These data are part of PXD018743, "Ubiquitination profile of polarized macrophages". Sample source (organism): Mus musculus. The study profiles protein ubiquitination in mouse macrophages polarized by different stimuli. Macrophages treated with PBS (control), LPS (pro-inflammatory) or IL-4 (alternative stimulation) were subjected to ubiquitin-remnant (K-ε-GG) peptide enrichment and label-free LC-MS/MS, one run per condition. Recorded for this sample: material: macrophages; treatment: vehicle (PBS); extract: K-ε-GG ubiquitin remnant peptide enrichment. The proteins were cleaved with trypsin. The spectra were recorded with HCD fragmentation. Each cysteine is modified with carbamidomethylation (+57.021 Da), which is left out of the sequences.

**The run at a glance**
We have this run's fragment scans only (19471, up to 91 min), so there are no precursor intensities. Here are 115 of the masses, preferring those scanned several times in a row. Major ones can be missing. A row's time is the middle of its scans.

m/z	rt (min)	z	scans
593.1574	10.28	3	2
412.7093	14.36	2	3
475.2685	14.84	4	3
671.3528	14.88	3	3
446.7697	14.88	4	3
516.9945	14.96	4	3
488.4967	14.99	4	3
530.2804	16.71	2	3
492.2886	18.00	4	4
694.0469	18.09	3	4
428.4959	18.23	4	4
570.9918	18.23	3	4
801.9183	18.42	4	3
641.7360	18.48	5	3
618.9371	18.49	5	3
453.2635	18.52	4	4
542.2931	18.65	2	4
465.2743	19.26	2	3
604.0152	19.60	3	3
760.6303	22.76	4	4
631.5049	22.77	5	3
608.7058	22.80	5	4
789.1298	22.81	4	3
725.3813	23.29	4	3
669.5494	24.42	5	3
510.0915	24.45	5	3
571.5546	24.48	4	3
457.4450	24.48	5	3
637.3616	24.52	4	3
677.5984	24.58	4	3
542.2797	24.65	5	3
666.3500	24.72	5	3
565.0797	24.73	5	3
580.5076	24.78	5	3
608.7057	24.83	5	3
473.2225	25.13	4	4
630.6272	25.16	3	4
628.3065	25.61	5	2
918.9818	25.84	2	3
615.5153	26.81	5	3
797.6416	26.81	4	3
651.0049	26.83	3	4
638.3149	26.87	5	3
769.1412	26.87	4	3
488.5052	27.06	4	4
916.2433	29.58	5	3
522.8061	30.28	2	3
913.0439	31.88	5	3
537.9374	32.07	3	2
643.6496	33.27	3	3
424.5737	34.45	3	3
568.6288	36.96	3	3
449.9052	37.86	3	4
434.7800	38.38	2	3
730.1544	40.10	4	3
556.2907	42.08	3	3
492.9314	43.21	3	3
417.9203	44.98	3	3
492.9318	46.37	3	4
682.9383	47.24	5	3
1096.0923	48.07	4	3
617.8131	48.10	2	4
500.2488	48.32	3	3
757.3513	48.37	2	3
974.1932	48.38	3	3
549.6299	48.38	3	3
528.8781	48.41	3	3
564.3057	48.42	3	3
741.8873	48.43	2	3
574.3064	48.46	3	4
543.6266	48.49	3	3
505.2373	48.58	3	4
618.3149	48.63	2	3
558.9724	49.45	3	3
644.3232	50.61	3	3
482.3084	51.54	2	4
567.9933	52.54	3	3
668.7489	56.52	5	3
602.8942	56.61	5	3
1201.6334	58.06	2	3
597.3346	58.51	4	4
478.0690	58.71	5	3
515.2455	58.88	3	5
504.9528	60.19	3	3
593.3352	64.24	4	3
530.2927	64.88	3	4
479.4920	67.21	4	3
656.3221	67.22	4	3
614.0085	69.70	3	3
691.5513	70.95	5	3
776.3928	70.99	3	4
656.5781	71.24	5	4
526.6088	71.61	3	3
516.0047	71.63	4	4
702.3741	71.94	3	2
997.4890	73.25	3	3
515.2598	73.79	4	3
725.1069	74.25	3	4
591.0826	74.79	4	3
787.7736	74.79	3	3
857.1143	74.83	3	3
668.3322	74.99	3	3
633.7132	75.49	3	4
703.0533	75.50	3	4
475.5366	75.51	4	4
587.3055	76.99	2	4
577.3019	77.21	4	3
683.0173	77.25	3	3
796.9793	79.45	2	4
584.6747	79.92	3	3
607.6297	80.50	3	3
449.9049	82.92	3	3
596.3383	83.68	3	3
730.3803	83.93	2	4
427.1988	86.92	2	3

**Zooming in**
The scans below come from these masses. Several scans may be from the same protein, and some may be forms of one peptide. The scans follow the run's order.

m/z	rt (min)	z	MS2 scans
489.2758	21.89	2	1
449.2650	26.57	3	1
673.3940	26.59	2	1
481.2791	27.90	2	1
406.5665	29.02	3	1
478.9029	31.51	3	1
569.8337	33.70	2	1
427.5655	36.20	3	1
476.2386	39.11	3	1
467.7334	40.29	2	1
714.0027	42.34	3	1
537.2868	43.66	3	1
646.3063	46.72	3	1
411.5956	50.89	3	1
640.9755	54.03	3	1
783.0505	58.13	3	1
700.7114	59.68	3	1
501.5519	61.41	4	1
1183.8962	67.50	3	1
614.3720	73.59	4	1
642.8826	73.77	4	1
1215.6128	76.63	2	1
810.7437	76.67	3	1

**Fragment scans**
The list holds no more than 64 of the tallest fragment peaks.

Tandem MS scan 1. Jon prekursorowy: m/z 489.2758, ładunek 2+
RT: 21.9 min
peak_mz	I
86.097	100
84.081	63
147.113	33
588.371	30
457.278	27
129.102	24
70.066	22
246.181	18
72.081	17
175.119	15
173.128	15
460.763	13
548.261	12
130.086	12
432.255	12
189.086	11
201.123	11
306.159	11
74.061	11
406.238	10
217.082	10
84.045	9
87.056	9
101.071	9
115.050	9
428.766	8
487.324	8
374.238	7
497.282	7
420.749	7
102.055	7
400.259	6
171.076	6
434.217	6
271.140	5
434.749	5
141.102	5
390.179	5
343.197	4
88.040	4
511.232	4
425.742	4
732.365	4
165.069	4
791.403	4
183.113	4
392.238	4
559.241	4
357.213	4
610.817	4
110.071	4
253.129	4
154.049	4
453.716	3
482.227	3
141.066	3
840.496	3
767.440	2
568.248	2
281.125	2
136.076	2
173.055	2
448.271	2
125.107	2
Sequences that fit:
* M[Oxidation]K[GG]TLQVK, probability 0.99
Fragment ions: y1 (147.11), y2 (246.18), y3 (374.24), y4 (487.32), y5 (588.37), b2 (390.18), b5 (732.37), y1-H2O (129.10), y1-NH3 (130.09), y3-NH3 (357.21), b6-CH4SO (767.44), prec-CH4SO^2 (457.28), internal-TLQ (343.20), immonium V (72.08), immonium T (74.06), immonium Q-NH3 (84.05), immonium K-NH3 (84.08), immonium L/I (86.10), immonium Q (101.07)

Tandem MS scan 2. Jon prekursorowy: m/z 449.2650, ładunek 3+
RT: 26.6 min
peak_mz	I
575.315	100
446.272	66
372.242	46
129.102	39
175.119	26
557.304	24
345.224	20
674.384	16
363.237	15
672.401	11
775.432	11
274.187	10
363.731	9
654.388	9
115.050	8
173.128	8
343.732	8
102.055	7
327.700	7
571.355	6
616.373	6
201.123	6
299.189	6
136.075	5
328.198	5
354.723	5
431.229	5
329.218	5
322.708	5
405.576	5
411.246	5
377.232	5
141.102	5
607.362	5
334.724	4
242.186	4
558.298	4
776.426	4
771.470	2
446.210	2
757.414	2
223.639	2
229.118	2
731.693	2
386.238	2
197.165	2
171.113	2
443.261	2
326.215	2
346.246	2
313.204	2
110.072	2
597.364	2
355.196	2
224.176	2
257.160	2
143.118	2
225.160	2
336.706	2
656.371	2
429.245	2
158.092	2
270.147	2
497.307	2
Sequences that fit:
* KLSK[GG]TVETAVR, probability 0.99
Fragment ions: y1 (175.12), y2 (274.19), y3 (345.22), y4 (446.27), y4^2 (223.64), y5 (575.32), y6 (674.38), y7 (775.43), b2 (242.19), b3 (329.22), b4 (571.36), b5 (672.40), b5^2 (336.71), b6 (771.47), b6^2 (386.24), y1-NH3 (158.09), y2-NH3 (257.16), y3-NH3 (328.20), y4-NH3 (429.25), y5-H2O (557.30), y6-H2O (656.37), y7-H2O (757.41), b2-H2O (224.18), b2-NH3 (225.16), b5-H2O (654.39), b5-H2O^2 (327.70), b6-H2O^2 (377.23), prec-H2O^3 (443.26), internal-AV-CO (143.12), internal-AV (171.11), internal-LS-CO (173.13), internal-LS (201.12), internal-VE (229.12), immonium E (102.06)

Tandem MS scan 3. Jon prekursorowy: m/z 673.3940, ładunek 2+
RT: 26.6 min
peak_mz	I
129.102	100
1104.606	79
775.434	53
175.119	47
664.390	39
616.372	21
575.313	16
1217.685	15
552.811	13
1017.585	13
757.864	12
The same neutral mass as scan 2, in a different charge state and at about the same time. The peaks in common include scan 2's y1, y5 and y7.
Sequences that fit:
* KLSK[GG]TVETAVR, probability 0.99
Fragment ions: y1 (175.12), y5 (575.31), y7 (775.43), y8 (1017.59), y9 (1104.61), y9^2 (552.81), y10 (1217.69), prec-H2O^2 (664.39)

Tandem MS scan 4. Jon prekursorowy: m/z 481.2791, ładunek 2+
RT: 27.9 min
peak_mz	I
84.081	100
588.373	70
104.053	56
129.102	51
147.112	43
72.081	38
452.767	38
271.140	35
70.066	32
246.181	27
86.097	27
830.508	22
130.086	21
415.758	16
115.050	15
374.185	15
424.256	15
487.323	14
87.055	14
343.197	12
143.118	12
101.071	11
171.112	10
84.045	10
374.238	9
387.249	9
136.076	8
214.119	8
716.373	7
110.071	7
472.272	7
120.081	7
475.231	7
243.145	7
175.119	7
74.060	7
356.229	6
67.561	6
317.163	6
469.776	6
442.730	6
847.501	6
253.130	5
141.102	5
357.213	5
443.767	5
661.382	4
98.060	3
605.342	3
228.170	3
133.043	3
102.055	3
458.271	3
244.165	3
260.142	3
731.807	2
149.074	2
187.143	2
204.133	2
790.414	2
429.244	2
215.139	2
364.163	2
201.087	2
Compared with scan 1, this peptide measures about 15.99 Da lighter. Recurring here: scan 1's y1, y2, y3, y4 and y5. Shifted by that mass: scan 1's b2 to 374.19, b5 to 716.37.
Sequences that fit:
* MK[GG]TLQVK, probability 0.99
Fragment ions: y1 (147.11), y2 (246.18), y3 (374.24), y4 (487.32), y4^2 (244.17), y5 (588.37), y6 (830.51), y6^2 (415.76), b2 (374.19), b3 (475.23), b5 (716.37), y1-H2O (129.10), y1-NH3 (130.09), y2-H2O (228.17), y3-H2O (356.23), y3-NH3 (357.21), prec-H2O^2 (472.27), internal-TL-CO (187.14), internal-TL (215.14), internal-TLQ (343.20), immonium V (72.08), immonium T (74.06), immonium Q-NH3 (84.05), immonium K-NH3 (84.08), immonium L/I (86.10), immonium Q (101.07), immonium M (104.05)

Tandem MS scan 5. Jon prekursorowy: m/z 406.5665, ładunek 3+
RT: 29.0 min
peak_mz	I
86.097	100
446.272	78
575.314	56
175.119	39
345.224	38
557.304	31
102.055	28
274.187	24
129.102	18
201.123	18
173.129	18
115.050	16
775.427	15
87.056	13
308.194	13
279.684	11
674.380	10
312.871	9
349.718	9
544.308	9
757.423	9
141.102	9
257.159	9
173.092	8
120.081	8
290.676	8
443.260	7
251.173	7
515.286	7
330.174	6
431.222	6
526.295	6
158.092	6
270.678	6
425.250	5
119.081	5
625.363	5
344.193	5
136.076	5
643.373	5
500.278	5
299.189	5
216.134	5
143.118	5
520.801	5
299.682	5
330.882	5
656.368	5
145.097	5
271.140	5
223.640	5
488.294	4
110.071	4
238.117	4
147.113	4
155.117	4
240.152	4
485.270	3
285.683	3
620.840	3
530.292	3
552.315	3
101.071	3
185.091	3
Compared with scan 2, the neutral mass is about 128.10 Da lighter. The peaks in common include that scan's y1, y2, y3, y4, y4^2, y5, y6 and y7. Shifted by that mass: that scan's b3 to 201.12 (b2 here), b4 to 443.26 (b3 here), b5 to 544.31 (b4 here), b6 to 643.37 (b5 here).
Sequences that fit:
* LSK[GG]TVETAVR, probability 0.99
Fragment ions: y1 (175.12), y2 (274.19), y3 (345.22), y4 (446.27), y4^2 (223.64), y5 (575.31), y6 (674.38), y7 (775.43), b2 (201.12), b3 (443.26), b4 (544.31), b5 (643.37), y1-NH3 (158.09), y2-NH3 (257.16), y5-H2O (557.30), y6-H2O (656.37), y7-H2O (757.42), y8-H2O^2 (500.28), b3-H2O (425.25), b4-H2O (526.30), b5-H2O (625.36), a2 (173.13), internal-TA-CO (145.10), internal-TA (173.09), internal-SK[GG] (330.17), internal-K[GG]T (344.19), internal-SK[GG]T (431.22), internal-SK[GG]TV (530.29), immonium L/I (86.10), immonium E (102.06)

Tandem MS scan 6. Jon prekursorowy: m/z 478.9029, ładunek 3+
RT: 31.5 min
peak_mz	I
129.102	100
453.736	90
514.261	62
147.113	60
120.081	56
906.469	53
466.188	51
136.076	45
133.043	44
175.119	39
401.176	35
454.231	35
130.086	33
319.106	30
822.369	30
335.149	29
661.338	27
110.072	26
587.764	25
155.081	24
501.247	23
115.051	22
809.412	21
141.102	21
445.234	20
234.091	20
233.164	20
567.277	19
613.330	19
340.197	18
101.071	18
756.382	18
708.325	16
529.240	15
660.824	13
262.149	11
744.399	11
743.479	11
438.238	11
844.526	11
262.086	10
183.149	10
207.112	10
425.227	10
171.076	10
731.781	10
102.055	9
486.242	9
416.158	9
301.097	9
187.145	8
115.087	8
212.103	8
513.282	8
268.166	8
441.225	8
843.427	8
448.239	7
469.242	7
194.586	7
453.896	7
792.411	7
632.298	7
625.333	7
Sequences that fit:
* CTGPLPK[GG]EYQK, probability 0.90
Fragment ions: y1 (147.11), y3 (438.24), y4 (567.28), y5 (809.41), y6 (906.47), y6^2 (453.74), b2 (262.09), b3 (319.11), b4 (416.16), b5 (529.24), y1-H2O (129.10), y1-NH3 (130.09), b3-H2O (301.10), a1 (133.04), a2 (234.09), a5 (501.25), internal-GPL (268.17), internal-PK[GG]E (469.24), immonium Q (101.07), immonium E (102.06), immonium Y (136.08)

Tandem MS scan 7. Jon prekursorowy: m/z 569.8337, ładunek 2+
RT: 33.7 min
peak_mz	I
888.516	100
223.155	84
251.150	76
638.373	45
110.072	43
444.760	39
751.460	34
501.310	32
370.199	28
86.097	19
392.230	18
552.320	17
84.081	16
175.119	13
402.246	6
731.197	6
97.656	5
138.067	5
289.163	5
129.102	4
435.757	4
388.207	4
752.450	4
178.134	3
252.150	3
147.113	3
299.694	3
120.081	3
Sequences that fit: not identified

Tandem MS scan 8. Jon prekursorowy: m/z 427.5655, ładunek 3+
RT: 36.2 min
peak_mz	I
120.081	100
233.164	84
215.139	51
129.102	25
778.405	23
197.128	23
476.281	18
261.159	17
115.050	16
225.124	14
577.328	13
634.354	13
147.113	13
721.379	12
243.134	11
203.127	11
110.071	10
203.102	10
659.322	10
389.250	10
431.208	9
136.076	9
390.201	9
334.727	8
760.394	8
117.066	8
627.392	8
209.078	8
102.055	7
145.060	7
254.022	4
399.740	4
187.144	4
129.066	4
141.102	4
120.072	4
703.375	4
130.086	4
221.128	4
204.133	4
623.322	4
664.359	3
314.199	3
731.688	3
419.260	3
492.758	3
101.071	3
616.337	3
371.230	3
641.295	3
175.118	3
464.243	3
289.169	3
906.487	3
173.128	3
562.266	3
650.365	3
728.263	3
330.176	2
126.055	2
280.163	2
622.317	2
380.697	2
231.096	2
Sequences that fit:
* FIEIGSGTSK[GG]K, probability 0.99
Fragment ions: y1 (147.11), y2 (389.25), y3 (476.28), y4 (577.33), y4^2 (289.17), y5 (634.35), y6 (721.38), y7 (778.41), b2 (261.16), b3 (390.20), y1-H2O (129.10), y1-NH3 (130.09), y4-H2O^2 (280.16), y5-H2O (616.34), y6-H2O (703.38), y7-H2O (760.39), y7-H2O^2 (380.70), a2 (233.16), internal-GS-CO (117.07), internal-GS (145.06), internal-IE-CO (215.14), internal-IE-H2O (225.12), internal-IE (243.13), internal-SK[GG] (330.18), immonium E (102.06), immonium F (120.08)

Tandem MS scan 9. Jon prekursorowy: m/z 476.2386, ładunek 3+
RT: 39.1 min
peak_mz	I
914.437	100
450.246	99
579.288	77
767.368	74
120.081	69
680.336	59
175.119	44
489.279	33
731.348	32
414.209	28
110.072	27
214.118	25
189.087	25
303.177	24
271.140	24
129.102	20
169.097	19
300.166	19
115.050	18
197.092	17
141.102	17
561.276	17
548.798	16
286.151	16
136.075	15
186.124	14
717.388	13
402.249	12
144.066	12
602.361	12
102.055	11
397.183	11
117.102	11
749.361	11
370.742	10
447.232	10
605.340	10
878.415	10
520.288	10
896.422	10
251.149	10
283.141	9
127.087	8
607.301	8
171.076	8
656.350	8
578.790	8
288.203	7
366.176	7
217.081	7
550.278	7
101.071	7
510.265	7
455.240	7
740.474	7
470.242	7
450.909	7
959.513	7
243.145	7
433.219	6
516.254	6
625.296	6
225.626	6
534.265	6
Sequences that fit:
* VNGK[GG]FSTEFQR, probability 0.99
Fragment ions: y1 (175.12), y2 (303.18), y3 (450.25), y3^2 (225.63), y4 (579.29), y5 (680.34), y6 (767.37), y7 (914.44), y8^2 (578.79), y9^2 (607.30), b2 (214.12), b3 (271.14), y2-NH3 (286.15), y3-NH3 (433.22), y4-H2O (561.28), y6-H2O (749.36), y7-H2O (896.42), b2-NH3 (197.09), a2 (186.12), a3 (243.15), prec-H2O^3 (470.24), internal-ST-H2O (171.08), internal-ST (189.09), internal-GK[GG] (300.17), internal-NGK[GG] (414.21), internal-GK[GG]F (447.23), internal-GK[GG]FS (534.27), immonium Q (101.07), immonium E (102.06), immonium F (120.08)

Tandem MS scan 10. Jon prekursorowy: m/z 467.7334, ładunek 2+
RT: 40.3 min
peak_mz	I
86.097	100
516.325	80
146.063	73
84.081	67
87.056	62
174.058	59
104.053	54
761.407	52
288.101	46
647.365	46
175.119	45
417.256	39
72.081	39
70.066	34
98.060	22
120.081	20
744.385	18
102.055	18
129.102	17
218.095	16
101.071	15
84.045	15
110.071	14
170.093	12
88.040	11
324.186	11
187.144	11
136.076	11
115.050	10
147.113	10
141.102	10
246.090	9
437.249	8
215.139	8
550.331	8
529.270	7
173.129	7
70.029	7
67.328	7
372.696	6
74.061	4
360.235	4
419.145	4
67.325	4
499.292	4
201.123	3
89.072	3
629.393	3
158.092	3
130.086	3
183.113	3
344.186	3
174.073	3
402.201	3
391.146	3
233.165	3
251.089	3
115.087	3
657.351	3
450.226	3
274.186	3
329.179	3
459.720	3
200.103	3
Sequences that fit: unassigned

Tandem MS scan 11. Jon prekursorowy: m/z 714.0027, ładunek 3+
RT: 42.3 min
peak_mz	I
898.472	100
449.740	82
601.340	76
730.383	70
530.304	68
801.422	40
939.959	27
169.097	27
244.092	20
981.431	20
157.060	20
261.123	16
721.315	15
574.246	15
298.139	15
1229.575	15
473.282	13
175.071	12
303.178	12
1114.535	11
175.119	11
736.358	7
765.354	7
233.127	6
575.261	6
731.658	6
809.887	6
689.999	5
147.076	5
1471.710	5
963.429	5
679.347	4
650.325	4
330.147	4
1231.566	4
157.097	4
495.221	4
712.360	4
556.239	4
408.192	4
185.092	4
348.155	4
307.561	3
Sequences that fit:
* SSSPYFK[GG]DSEPAEAGGIQR, probability 0.99
Fragment ions: y1 (175.12), y2 (303.18), y4 (473.28), y5 (530.30), y6 (601.34), y7 (730.38), y8 (801.42), y9 (898.47), y9^2 (449.74), y12 (1229.58), y13 (1471.71), y13^2 (736.36), y14^2 (809.89), y16^2 (939.96), b2 (175.07), b2-H2O (157.06), b3-H2O (244.09), a2 (147.08), internal-SP-CO (157.10), internal-PA (169.10), internal-SP (185.09), internal-PY-CO (233.13), internal-PY (261.12), internal-EPA (298.14), internal-SPY-H2O (330.15), internal-SPY (348.16), internal-PYF (408.19), internal-SPYF (495.22), internal-K[GG]DSE (574.25), internal-PYFK[GG] (650.33), internal-PYFK[GG]D (765.35)

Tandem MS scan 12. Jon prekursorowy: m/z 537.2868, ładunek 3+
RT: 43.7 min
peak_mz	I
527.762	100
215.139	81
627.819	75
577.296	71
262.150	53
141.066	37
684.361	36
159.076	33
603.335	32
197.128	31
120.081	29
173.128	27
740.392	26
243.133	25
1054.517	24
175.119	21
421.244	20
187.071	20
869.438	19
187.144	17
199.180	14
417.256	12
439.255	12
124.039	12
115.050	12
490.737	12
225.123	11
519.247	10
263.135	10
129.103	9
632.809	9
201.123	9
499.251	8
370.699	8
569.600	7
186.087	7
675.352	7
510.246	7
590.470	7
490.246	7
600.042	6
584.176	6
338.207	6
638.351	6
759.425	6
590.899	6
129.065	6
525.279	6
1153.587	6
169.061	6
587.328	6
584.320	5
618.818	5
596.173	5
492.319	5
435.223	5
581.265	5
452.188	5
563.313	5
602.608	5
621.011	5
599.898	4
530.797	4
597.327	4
Sequences that fit:
* ELLTVGQEHWK[GG]R, probability 0.99
Fragment ions: y1 (175.12), y2 (417.26), y3 (603.34), y4 (740.39), y4^2 (370.70), y5 (869.44), y5^2 (435.22), y6^2 (499.25), y7 (1054.52), y7^2 (527.76), y8 (1153.59), y8^2 (577.30), y9^2 (627.82), y10^2 (684.36), b2 (243.13), y6-H2O^2 (490.25), y6-NH3^2 (490.74), y7-NH3^2 (519.25), y9-H2O^2 (618.82), y10-H2O^2 (675.35), b2-H2O (225.12), b3-H2O (338.21), b4-H2O (439.26), a2 (215.14), internal-TV-CO (173.13), internal-GQ (186.09), internal-TV (201.12), internal-GQEH (452.19)

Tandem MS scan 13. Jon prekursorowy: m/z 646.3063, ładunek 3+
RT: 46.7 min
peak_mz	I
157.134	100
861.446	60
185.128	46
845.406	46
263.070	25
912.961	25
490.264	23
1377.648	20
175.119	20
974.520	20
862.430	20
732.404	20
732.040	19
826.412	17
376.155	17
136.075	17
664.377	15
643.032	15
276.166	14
Sequences that fit:
* ALM[Oxidation]DICDQLEK[GG]NQTK, probability 0.90
Fragment ions: y4 (490.26), y5 (732.40), y6 (861.45), y10 (1377.65), b2 (185.13), a2 (157.13), internal-M[Oxidation]D (263.07), internal-LM[Oxidation]D (376.16)

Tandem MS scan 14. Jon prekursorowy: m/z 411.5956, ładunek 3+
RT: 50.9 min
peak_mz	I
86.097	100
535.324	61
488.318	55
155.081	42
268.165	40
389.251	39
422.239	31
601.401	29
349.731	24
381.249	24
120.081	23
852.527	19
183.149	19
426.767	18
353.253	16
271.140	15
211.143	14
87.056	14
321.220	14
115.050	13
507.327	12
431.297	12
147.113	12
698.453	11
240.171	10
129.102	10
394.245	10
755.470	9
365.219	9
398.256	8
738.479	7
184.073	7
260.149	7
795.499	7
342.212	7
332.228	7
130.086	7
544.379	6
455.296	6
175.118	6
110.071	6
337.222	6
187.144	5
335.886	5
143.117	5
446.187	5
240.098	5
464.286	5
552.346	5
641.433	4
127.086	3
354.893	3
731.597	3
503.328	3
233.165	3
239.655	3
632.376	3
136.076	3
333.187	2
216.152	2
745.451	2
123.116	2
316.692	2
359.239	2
Sequences that fit:
* LPGLPGPLVK[GG]K, probability 0.98
Fragment ions: y1 (147.11), y2 (389.25), y3 (488.32), y4 (601.40), y5 (698.45), y5^2 (349.73), y6 (755.47), y7 (852.53), y7^2 (426.77), b2 (211.14), b3 (268.17), b4 (381.25), b6 (535.32), b7 (632.38), y1-H2O (129.10), y1-NH3 (130.09), a2 (183.15), a3 (240.17), a4 (353.25), a6 (507.33), internal-PG-CO (127.09), internal-PG (155.08), internal-VK[GG] (342.21), internal-PGLP (365.22), internal-PGLPG (422.24), internal-LVK[GG] (455.30), internal-PGPLV (464.29), internal-PLVK[GG] (552.35), immonium L/I (86.10)

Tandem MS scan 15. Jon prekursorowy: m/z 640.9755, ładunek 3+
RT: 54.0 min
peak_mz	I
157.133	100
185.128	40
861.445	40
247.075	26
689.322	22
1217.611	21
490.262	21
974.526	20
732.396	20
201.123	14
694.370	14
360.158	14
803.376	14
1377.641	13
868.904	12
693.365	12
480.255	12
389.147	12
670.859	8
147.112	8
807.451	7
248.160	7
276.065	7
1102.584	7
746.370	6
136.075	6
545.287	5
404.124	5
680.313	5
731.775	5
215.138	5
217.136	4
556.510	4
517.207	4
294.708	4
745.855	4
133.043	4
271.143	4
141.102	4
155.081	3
Compared with scan 13, the neutral mass is about 15.99 Da lighter. Shared peaks include that scan's b2, y4, y5, y6 and y10.
Sequences that fit:
* ALMDICDQLEK[GG]NQTK, probability 0.99
Fragment ions: y1 (147.11), y2 (248.16), y4 (490.26), y5 (732.40), y6 (861.45), y7 (974.53), y8 (1102.58), y9 (1217.61), y10 (1377.64), y10^2 (689.32), y12^2 (803.38), y13^2 (868.90), b2 (185.13), y10-H2O^2 (680.31), a2 (157.13), internal-MD (247.08), internal-CD (276.07), internal-LMD (360.16), internal-DIC (389.15), internal-CDQ (404.12), internal-ICDQ (517.21), immonium C(cam) (133.04)

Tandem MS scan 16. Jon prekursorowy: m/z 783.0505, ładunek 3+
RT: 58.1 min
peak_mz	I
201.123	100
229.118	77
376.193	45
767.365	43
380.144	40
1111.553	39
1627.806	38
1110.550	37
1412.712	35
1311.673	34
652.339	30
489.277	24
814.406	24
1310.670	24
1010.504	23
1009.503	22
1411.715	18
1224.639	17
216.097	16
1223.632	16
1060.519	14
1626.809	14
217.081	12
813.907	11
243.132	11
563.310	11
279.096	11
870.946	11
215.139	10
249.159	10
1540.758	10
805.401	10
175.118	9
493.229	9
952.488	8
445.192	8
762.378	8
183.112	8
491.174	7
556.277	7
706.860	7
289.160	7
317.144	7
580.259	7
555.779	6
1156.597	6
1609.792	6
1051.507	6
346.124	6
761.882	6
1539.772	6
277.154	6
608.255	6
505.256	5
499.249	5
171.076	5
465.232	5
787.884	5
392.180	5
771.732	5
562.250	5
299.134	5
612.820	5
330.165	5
Sequences that fit:
* VETDYISQTSLTK[GG]DYLSNR, probability 0.99
Fragment ions: y1 (175.12), y2 (289.16), y3 (376.19), y4 (489.28), y5 (652.34), y6 (767.37), y7 (1009.50), y7^2 (505.26), y8 (1110.55), y8^2 (555.78), y9 (1223.63), y10 (1310.67), y11 (1411.72), y12 (1539.77), y13 (1626.81), y13^2 (813.91), b2 (229.12), b3 (330.17), b4 (445.19), b5 (608.26), y12-NH3^2 (761.88), y17-NH3^2 (1051.51), a2 (201.12), a5 (580.26), internal-LT (215.14), internal-SQ (216.10), internal-TD (217.08), internal-YI-CO (249.16), internal-YI (277.15), internal-DY (279.10), internal-SQT-H2O (299.13), internal-SQT (317.14), internal-ETD (346.12), internal-TDY (380.14), internal-DYI (392.18), internal-TDYI (493.23), y8^2 M+1 (556.28), y12-NH3^2 M+1 (762.38), y7 M+1 (1010.50), y8 M+1 (1111.55), y9 M+1 (1224.64), y10 M+1 (1311.67)

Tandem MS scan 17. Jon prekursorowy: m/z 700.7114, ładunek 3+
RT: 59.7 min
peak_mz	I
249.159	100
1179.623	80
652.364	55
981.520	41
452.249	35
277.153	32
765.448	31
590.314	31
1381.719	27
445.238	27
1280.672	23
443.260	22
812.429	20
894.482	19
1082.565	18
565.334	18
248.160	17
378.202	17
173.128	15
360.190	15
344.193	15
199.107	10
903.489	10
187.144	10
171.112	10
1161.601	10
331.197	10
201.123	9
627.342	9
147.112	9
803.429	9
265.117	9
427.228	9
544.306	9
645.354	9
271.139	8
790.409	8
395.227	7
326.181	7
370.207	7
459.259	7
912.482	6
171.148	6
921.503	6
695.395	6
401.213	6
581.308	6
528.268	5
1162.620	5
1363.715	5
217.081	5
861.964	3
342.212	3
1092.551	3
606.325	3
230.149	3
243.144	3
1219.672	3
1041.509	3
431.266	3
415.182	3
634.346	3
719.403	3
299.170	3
Sequences that fit:
* IYTVK[GG]TTPTSELSLGFTK, probability 0.99
Fragment ions: y1 (147.11), y2 (248.16), y3 (395.23), y4 (452.25), y5 (565.33), y6 (652.36), y7 (765.45), y8 (894.48), y9 (981.52), y10 (1082.57), y11 (1179.62), y11^2 (590.31), y12 (1280.67), y13 (1381.72), y14^2 (812.43), y15^2 (861.96), y16^2 (912.48), b2 (277.15), b3 (378.20), b5 (719.40), b7 (921.50), y2-H2O (230.15), y6-H2O (634.35), y11-H2O (1161.60), y11-H2O^2 (581.31), y13-H2O (1363.72), b3-H2O (360.19), b4-H2O (459.26), b6-NH3 (803.43), b7-H2O (903.49), a2 (249.16), internal-LG (171.11), internal-TV-CO (173.13), internal-TP (199.11), internal-TV (201.12), internal-SE (217.08), internal-YT (265.12), internal-K[GG]T-H2O (326.18), internal-VK[GG] (342.21), internal-K[GG]T (344.19), internal-PTSE (415.18), internal-K[GG]TT-H2O (427.23), internal-TVK[GG] (443.26), internal-K[GG]TT (445.24), internal-PTSEL (528.27), internal-TVK[GG]T (544.31), internal-YTVK[GG] (606.33)

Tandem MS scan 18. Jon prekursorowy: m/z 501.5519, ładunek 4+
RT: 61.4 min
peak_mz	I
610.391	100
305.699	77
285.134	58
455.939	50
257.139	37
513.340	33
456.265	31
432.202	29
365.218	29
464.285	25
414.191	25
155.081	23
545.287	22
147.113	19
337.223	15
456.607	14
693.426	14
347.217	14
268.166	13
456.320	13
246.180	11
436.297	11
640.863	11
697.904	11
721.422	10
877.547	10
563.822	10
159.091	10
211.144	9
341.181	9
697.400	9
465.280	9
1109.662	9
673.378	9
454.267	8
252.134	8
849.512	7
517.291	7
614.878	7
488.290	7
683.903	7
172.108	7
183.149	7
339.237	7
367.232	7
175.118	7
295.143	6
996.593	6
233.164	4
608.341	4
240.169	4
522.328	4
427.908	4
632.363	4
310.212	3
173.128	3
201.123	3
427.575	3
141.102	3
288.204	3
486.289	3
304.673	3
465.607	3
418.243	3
Sequences that fit:
* HFFIKPDKLPGLPGPLVK, probability 0.99
Fragment ions: y1 (147.11), y2 (246.18), y4 (456.32), y5 (513.34), y6 (610.39), y6^2 (305.70), y9 (877.55), b2 (285.13), b3 (432.20), b4 (545.29), b5 (673.38), b9^2 (563.82), b11^2 (640.86), b11^3 (427.58), b12^2 (697.40), b3-H2O (414.19), a2 (257.14), a4 (517.29), internal-PG (155.08), internal-LP-CO (183.15), internal-LP (211.14), internal-PGP (252.13), internal-LPG (268.17), internal-FF (295.14), internal-PLV (310.21), internal-IKP (339.24), internal-KPD (341.18), internal-PGLP (365.22), internal-GPLV (367.23), internal-IKPD (454.27), internal-PGPLV (464.29), internal-PDKLPG (608.34), b11^3 M+1 (427.91), b12^2 M+1 (697.90)

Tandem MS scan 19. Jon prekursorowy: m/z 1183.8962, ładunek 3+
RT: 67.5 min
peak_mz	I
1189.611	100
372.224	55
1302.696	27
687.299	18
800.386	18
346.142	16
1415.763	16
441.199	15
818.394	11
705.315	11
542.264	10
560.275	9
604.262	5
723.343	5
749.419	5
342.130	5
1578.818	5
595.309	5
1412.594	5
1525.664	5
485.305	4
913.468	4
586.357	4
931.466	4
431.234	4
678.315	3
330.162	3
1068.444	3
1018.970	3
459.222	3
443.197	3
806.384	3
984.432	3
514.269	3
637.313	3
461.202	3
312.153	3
Sequences that fit:
* VMDLTYTNCK[GG]TTEDGQYIIPDEVYTIPQK, probability 0.90
Fragment ions: y3 (372.22), y4 (485.31), y5 (586.36), y6 (749.42), y10 (1189.61), y10^2 (595.31), y11 (1302.70), y12 (1415.76), b3 (346.14), b4 (459.22), b5 (560.28), b6 (723.34), y16-NH3^2 (931.47), b5-H2O (542.26), b7-H2O (806.38), b12-NH3 (1525.66), a4 (431.23), internal-PDE (342.13), internal-PDEV (441.20), internal-PDEVY (604.26)

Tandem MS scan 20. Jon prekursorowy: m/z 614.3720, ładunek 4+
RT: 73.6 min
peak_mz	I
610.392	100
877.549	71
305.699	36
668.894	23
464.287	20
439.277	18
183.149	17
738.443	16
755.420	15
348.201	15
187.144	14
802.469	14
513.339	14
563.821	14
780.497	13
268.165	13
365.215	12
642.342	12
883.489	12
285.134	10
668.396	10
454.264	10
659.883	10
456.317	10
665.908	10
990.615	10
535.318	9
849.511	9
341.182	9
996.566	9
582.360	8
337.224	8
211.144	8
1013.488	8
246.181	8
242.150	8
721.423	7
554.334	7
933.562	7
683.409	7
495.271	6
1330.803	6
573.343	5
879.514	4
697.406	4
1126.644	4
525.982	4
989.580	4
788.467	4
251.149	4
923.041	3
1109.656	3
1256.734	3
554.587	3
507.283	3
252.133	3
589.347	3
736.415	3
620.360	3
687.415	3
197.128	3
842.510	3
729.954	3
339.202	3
Compared with scan 18, this peptide measures about 451.28 Da heavier. Shared peaks include that scan's y2, y4, y5, y6, y6^2 and y9. Moved by the same mass, divided by the ion's charge: scan 18's b2 to 736.42 (b7 here), b3 to 883.49 (b8 here), b4 to 996.57 (b9 here), b12^2 to 923.04 (b17^2 here).
Sequences that fit:
* AGLPLHFFIKPDKLPGLPGPLVK, probability 0.99
Fragment ions: y2 (246.18), y4 (456.32), y5 (513.34), y6 (610.39), y6^2 (305.70), y8 (780.50), y9 (877.55), y9^2 (439.28), y13 (1330.80), y13^2 (665.91), y14^2 (729.95), y17^2 (933.56), y18^3 (668.40), y20^3 (738.44), y21^4 (582.36), b3 (242.15), b4 (339.20), b6 (589.35), b7 (736.42), b8 (883.49), b9 (996.57), b17^2 (923.04), internal-LP-CO (183.15), internal-LP (211.14), internal-LH (251.15), internal-PGP (252.13), internal-GLP (268.17), internal-HF (285.13), internal-KPD (341.18), internal-PLH (348.20), internal-PGLP (365.22), internal-IKPD (454.26), internal-PGPLV (464.29), internal-PLHF (495.27), internal-PLHFF (642.34), internal-PLHFFI (755.42)

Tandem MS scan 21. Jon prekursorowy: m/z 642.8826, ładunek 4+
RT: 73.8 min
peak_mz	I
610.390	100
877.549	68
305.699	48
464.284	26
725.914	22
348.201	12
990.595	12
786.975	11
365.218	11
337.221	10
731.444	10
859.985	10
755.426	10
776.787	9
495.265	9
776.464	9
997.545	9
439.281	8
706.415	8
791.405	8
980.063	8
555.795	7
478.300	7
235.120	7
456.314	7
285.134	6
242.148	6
Relative to scan 20, this peptide measures about 114.04 Da heavier. Recurring here: scan 20's b3, y4, y6, y6^2, y9 and y9^2. Shifted by that mass, divided by the ion's charge: that scan's b17^2 to 980.06, y14^2 to 786.98, y17^2 to 990.60, y18^3 to 706.42, y20^3 to 776.46.
Sequences that fit:
* AGLPLHFFIKPDK[GG]LPGLPGPLVK, probability 0.60
* AGLPLHFFIK[GG]PDKLPGLPGPLVK, probability 0.30
Fragment ions, assuming the first: y4 (456.31), y6 (610.39), y6^2 (305.70), y9 (877.55), y9^2 (439.28), y14^2 (786.98), y17^2 (990.60), y18^3 (706.42), y20^3 (776.46), b3 (242.15), b17^2 (980.06), internal-HF (285.13), internal-PLH (348.20), internal-PGLP (365.22), internal-PGPLV (464.28), internal-PLHFFI (755.43)

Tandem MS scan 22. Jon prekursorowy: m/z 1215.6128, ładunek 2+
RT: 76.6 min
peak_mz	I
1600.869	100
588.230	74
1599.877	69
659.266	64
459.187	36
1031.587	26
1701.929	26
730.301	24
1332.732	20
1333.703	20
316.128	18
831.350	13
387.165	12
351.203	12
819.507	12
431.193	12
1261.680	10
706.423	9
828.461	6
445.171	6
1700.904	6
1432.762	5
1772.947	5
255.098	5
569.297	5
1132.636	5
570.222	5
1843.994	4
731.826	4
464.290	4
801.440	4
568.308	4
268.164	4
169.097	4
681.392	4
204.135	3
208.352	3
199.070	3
Sequences that fit:
* [Acetyl]-TEWEAATPAVAETPDIK[GG]LFGK, probability 0.99
Fragment ions: y2 (204.14), y3 (351.20), y4 (464.29), y5 (706.42), y6 (819.51), y8 (1031.59), y9 (1132.64), y10 (1261.68), y11 (1332.73), y14 (1599.88), y15 (1700.90), b3 (459.19), b4 (588.23), b5 (659.27), b6 (730.30), b7 (831.35), b2-H2O (255.10), b4-H2O (570.22), a3 (431.19), internal-PA (169.10), internal-PAV (268.16), internal-EW (316.13), internal-WEA (387.17), internal-EWE (445.17), internal-PDIK[GG] (568.31), internal-PAVAET (569.30), internal-PDIK[GG]L (681.39), internal-PDIK[GG]LF (828.46), y14 M+1 (1600.87)

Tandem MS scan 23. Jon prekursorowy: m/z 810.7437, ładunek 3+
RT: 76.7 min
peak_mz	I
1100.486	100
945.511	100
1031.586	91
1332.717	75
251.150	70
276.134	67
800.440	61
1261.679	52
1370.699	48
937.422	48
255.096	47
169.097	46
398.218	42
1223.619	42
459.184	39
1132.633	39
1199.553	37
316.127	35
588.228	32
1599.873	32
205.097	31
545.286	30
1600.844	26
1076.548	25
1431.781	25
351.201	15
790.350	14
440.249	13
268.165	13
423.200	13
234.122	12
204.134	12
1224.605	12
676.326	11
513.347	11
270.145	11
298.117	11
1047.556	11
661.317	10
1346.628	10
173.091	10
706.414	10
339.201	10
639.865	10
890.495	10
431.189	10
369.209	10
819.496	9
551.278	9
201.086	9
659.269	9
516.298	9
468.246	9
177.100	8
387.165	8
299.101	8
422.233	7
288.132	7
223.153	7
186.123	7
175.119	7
Same neutral mass as scan 22, at another charge and at about the same time. The peaks in common include that scan's y3, y5, y6, y8, y9, y10, y11 and y14.
Sequences that fit:
* [Acetyl]-TEWEAATPAVAETPDIK[GG]LFGK, probability 0.99
Fragment ions: y2 (204.13), y3 (351.20), y5 (706.41), y6 (819.50), y8 (1031.59), y8^2 (516.30), y9 (1132.63), y10 (1261.68), y11 (1332.72), y12 (1431.78), y14 (1599.87), y14^2 (800.44), b3 (459.18), b4 (588.23), b5 (659.27), y2-H2O (186.12), b2-H2O (255.10), a3 (431.19), internal-PAV (268.17), internal-ATP (270.15), internal-PAVA (339.20), internal-WEA (387.17), internal-PAVAE (468.25)

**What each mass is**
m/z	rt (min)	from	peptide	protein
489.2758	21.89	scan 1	M[Oxidation]K[GG]TLQVK	Mpeg1 (or a close relative)
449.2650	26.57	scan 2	KLSK[GG]TVETAVR	Mpeg1
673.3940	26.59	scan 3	KLSK[GG]TVETAVR	Mpeg1
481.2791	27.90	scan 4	MK[GG]TLQVK	Mpeg1 (or a close relative)
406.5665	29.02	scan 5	LSK[GG]TVETAVR	Mpeg1
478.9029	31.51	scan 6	CTGPLPK[GG]EYQK	Snx9
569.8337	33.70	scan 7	unlabelled	-
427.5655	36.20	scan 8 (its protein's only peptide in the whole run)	FIEIGSGTSK[GG]K	Tarbp2 (rests on one peptide)
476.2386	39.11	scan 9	VNGK[GG]FSTEFQR	Mpeg1
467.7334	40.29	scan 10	unlabelled	-
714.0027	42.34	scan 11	SSSPYFK[GG]DSEPAEAGGIQR	Snx9
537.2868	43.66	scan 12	ELLTVGQEHWK[GG]R	Snx9
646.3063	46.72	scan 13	ALM[Oxidation]DICDQLEK[GG]NQTK	Mpeg1
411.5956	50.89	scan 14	LPGLPGPLVK[GG]K	Mpeg1
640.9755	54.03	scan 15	ALMDICDQLEK[GG]NQTK	Mpeg1
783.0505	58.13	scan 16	VETDYISQTSLTK[GG]DYLSNR	Mpeg1
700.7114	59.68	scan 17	IYTVK[GG]TTPTSELSLGFTK	Mpeg1
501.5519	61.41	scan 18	HFFIKPDKLPGLPGPLVK	Mpeg1
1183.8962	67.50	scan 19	VMDLTYTNCK[GG]TTEDGQYIIPDEVYTIPQK	Mpeg1
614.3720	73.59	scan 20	AGLPLHFFIKPDKLPGLPGPLVK	Mpeg1
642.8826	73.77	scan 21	AGLPLHFFIKPDK[GG]LPGLPGPLVK (site uncertain)	Mpeg1
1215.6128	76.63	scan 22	[Acetyl]-TEWEAATPAVAETPDIK[GG]LFGK	Rps5
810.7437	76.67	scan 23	[Acetyl]-TEWEAATPAVAETPDIK[GG]LFGK	Rps5

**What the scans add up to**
- Scans 1, 2, 3, 4, 5, 9, 13, 14, 15, 16, 17, 18, 19, 20 and 21: 11 peptides of Macrophage-expressed gene 1 protein (Mpeg1, A1L314). These scans cover residues 62-90, 125-142, 156-188, 252-270 and 306-339 of its 713 residues. 1 of the peptides could also come from a close relative.
- Scans 6, 11 and 12: 3 peptides of Sorting nexin-9 (Snx9, Q91VH2). These scans cover residues 173-191 and 415-437 of its 595 residues.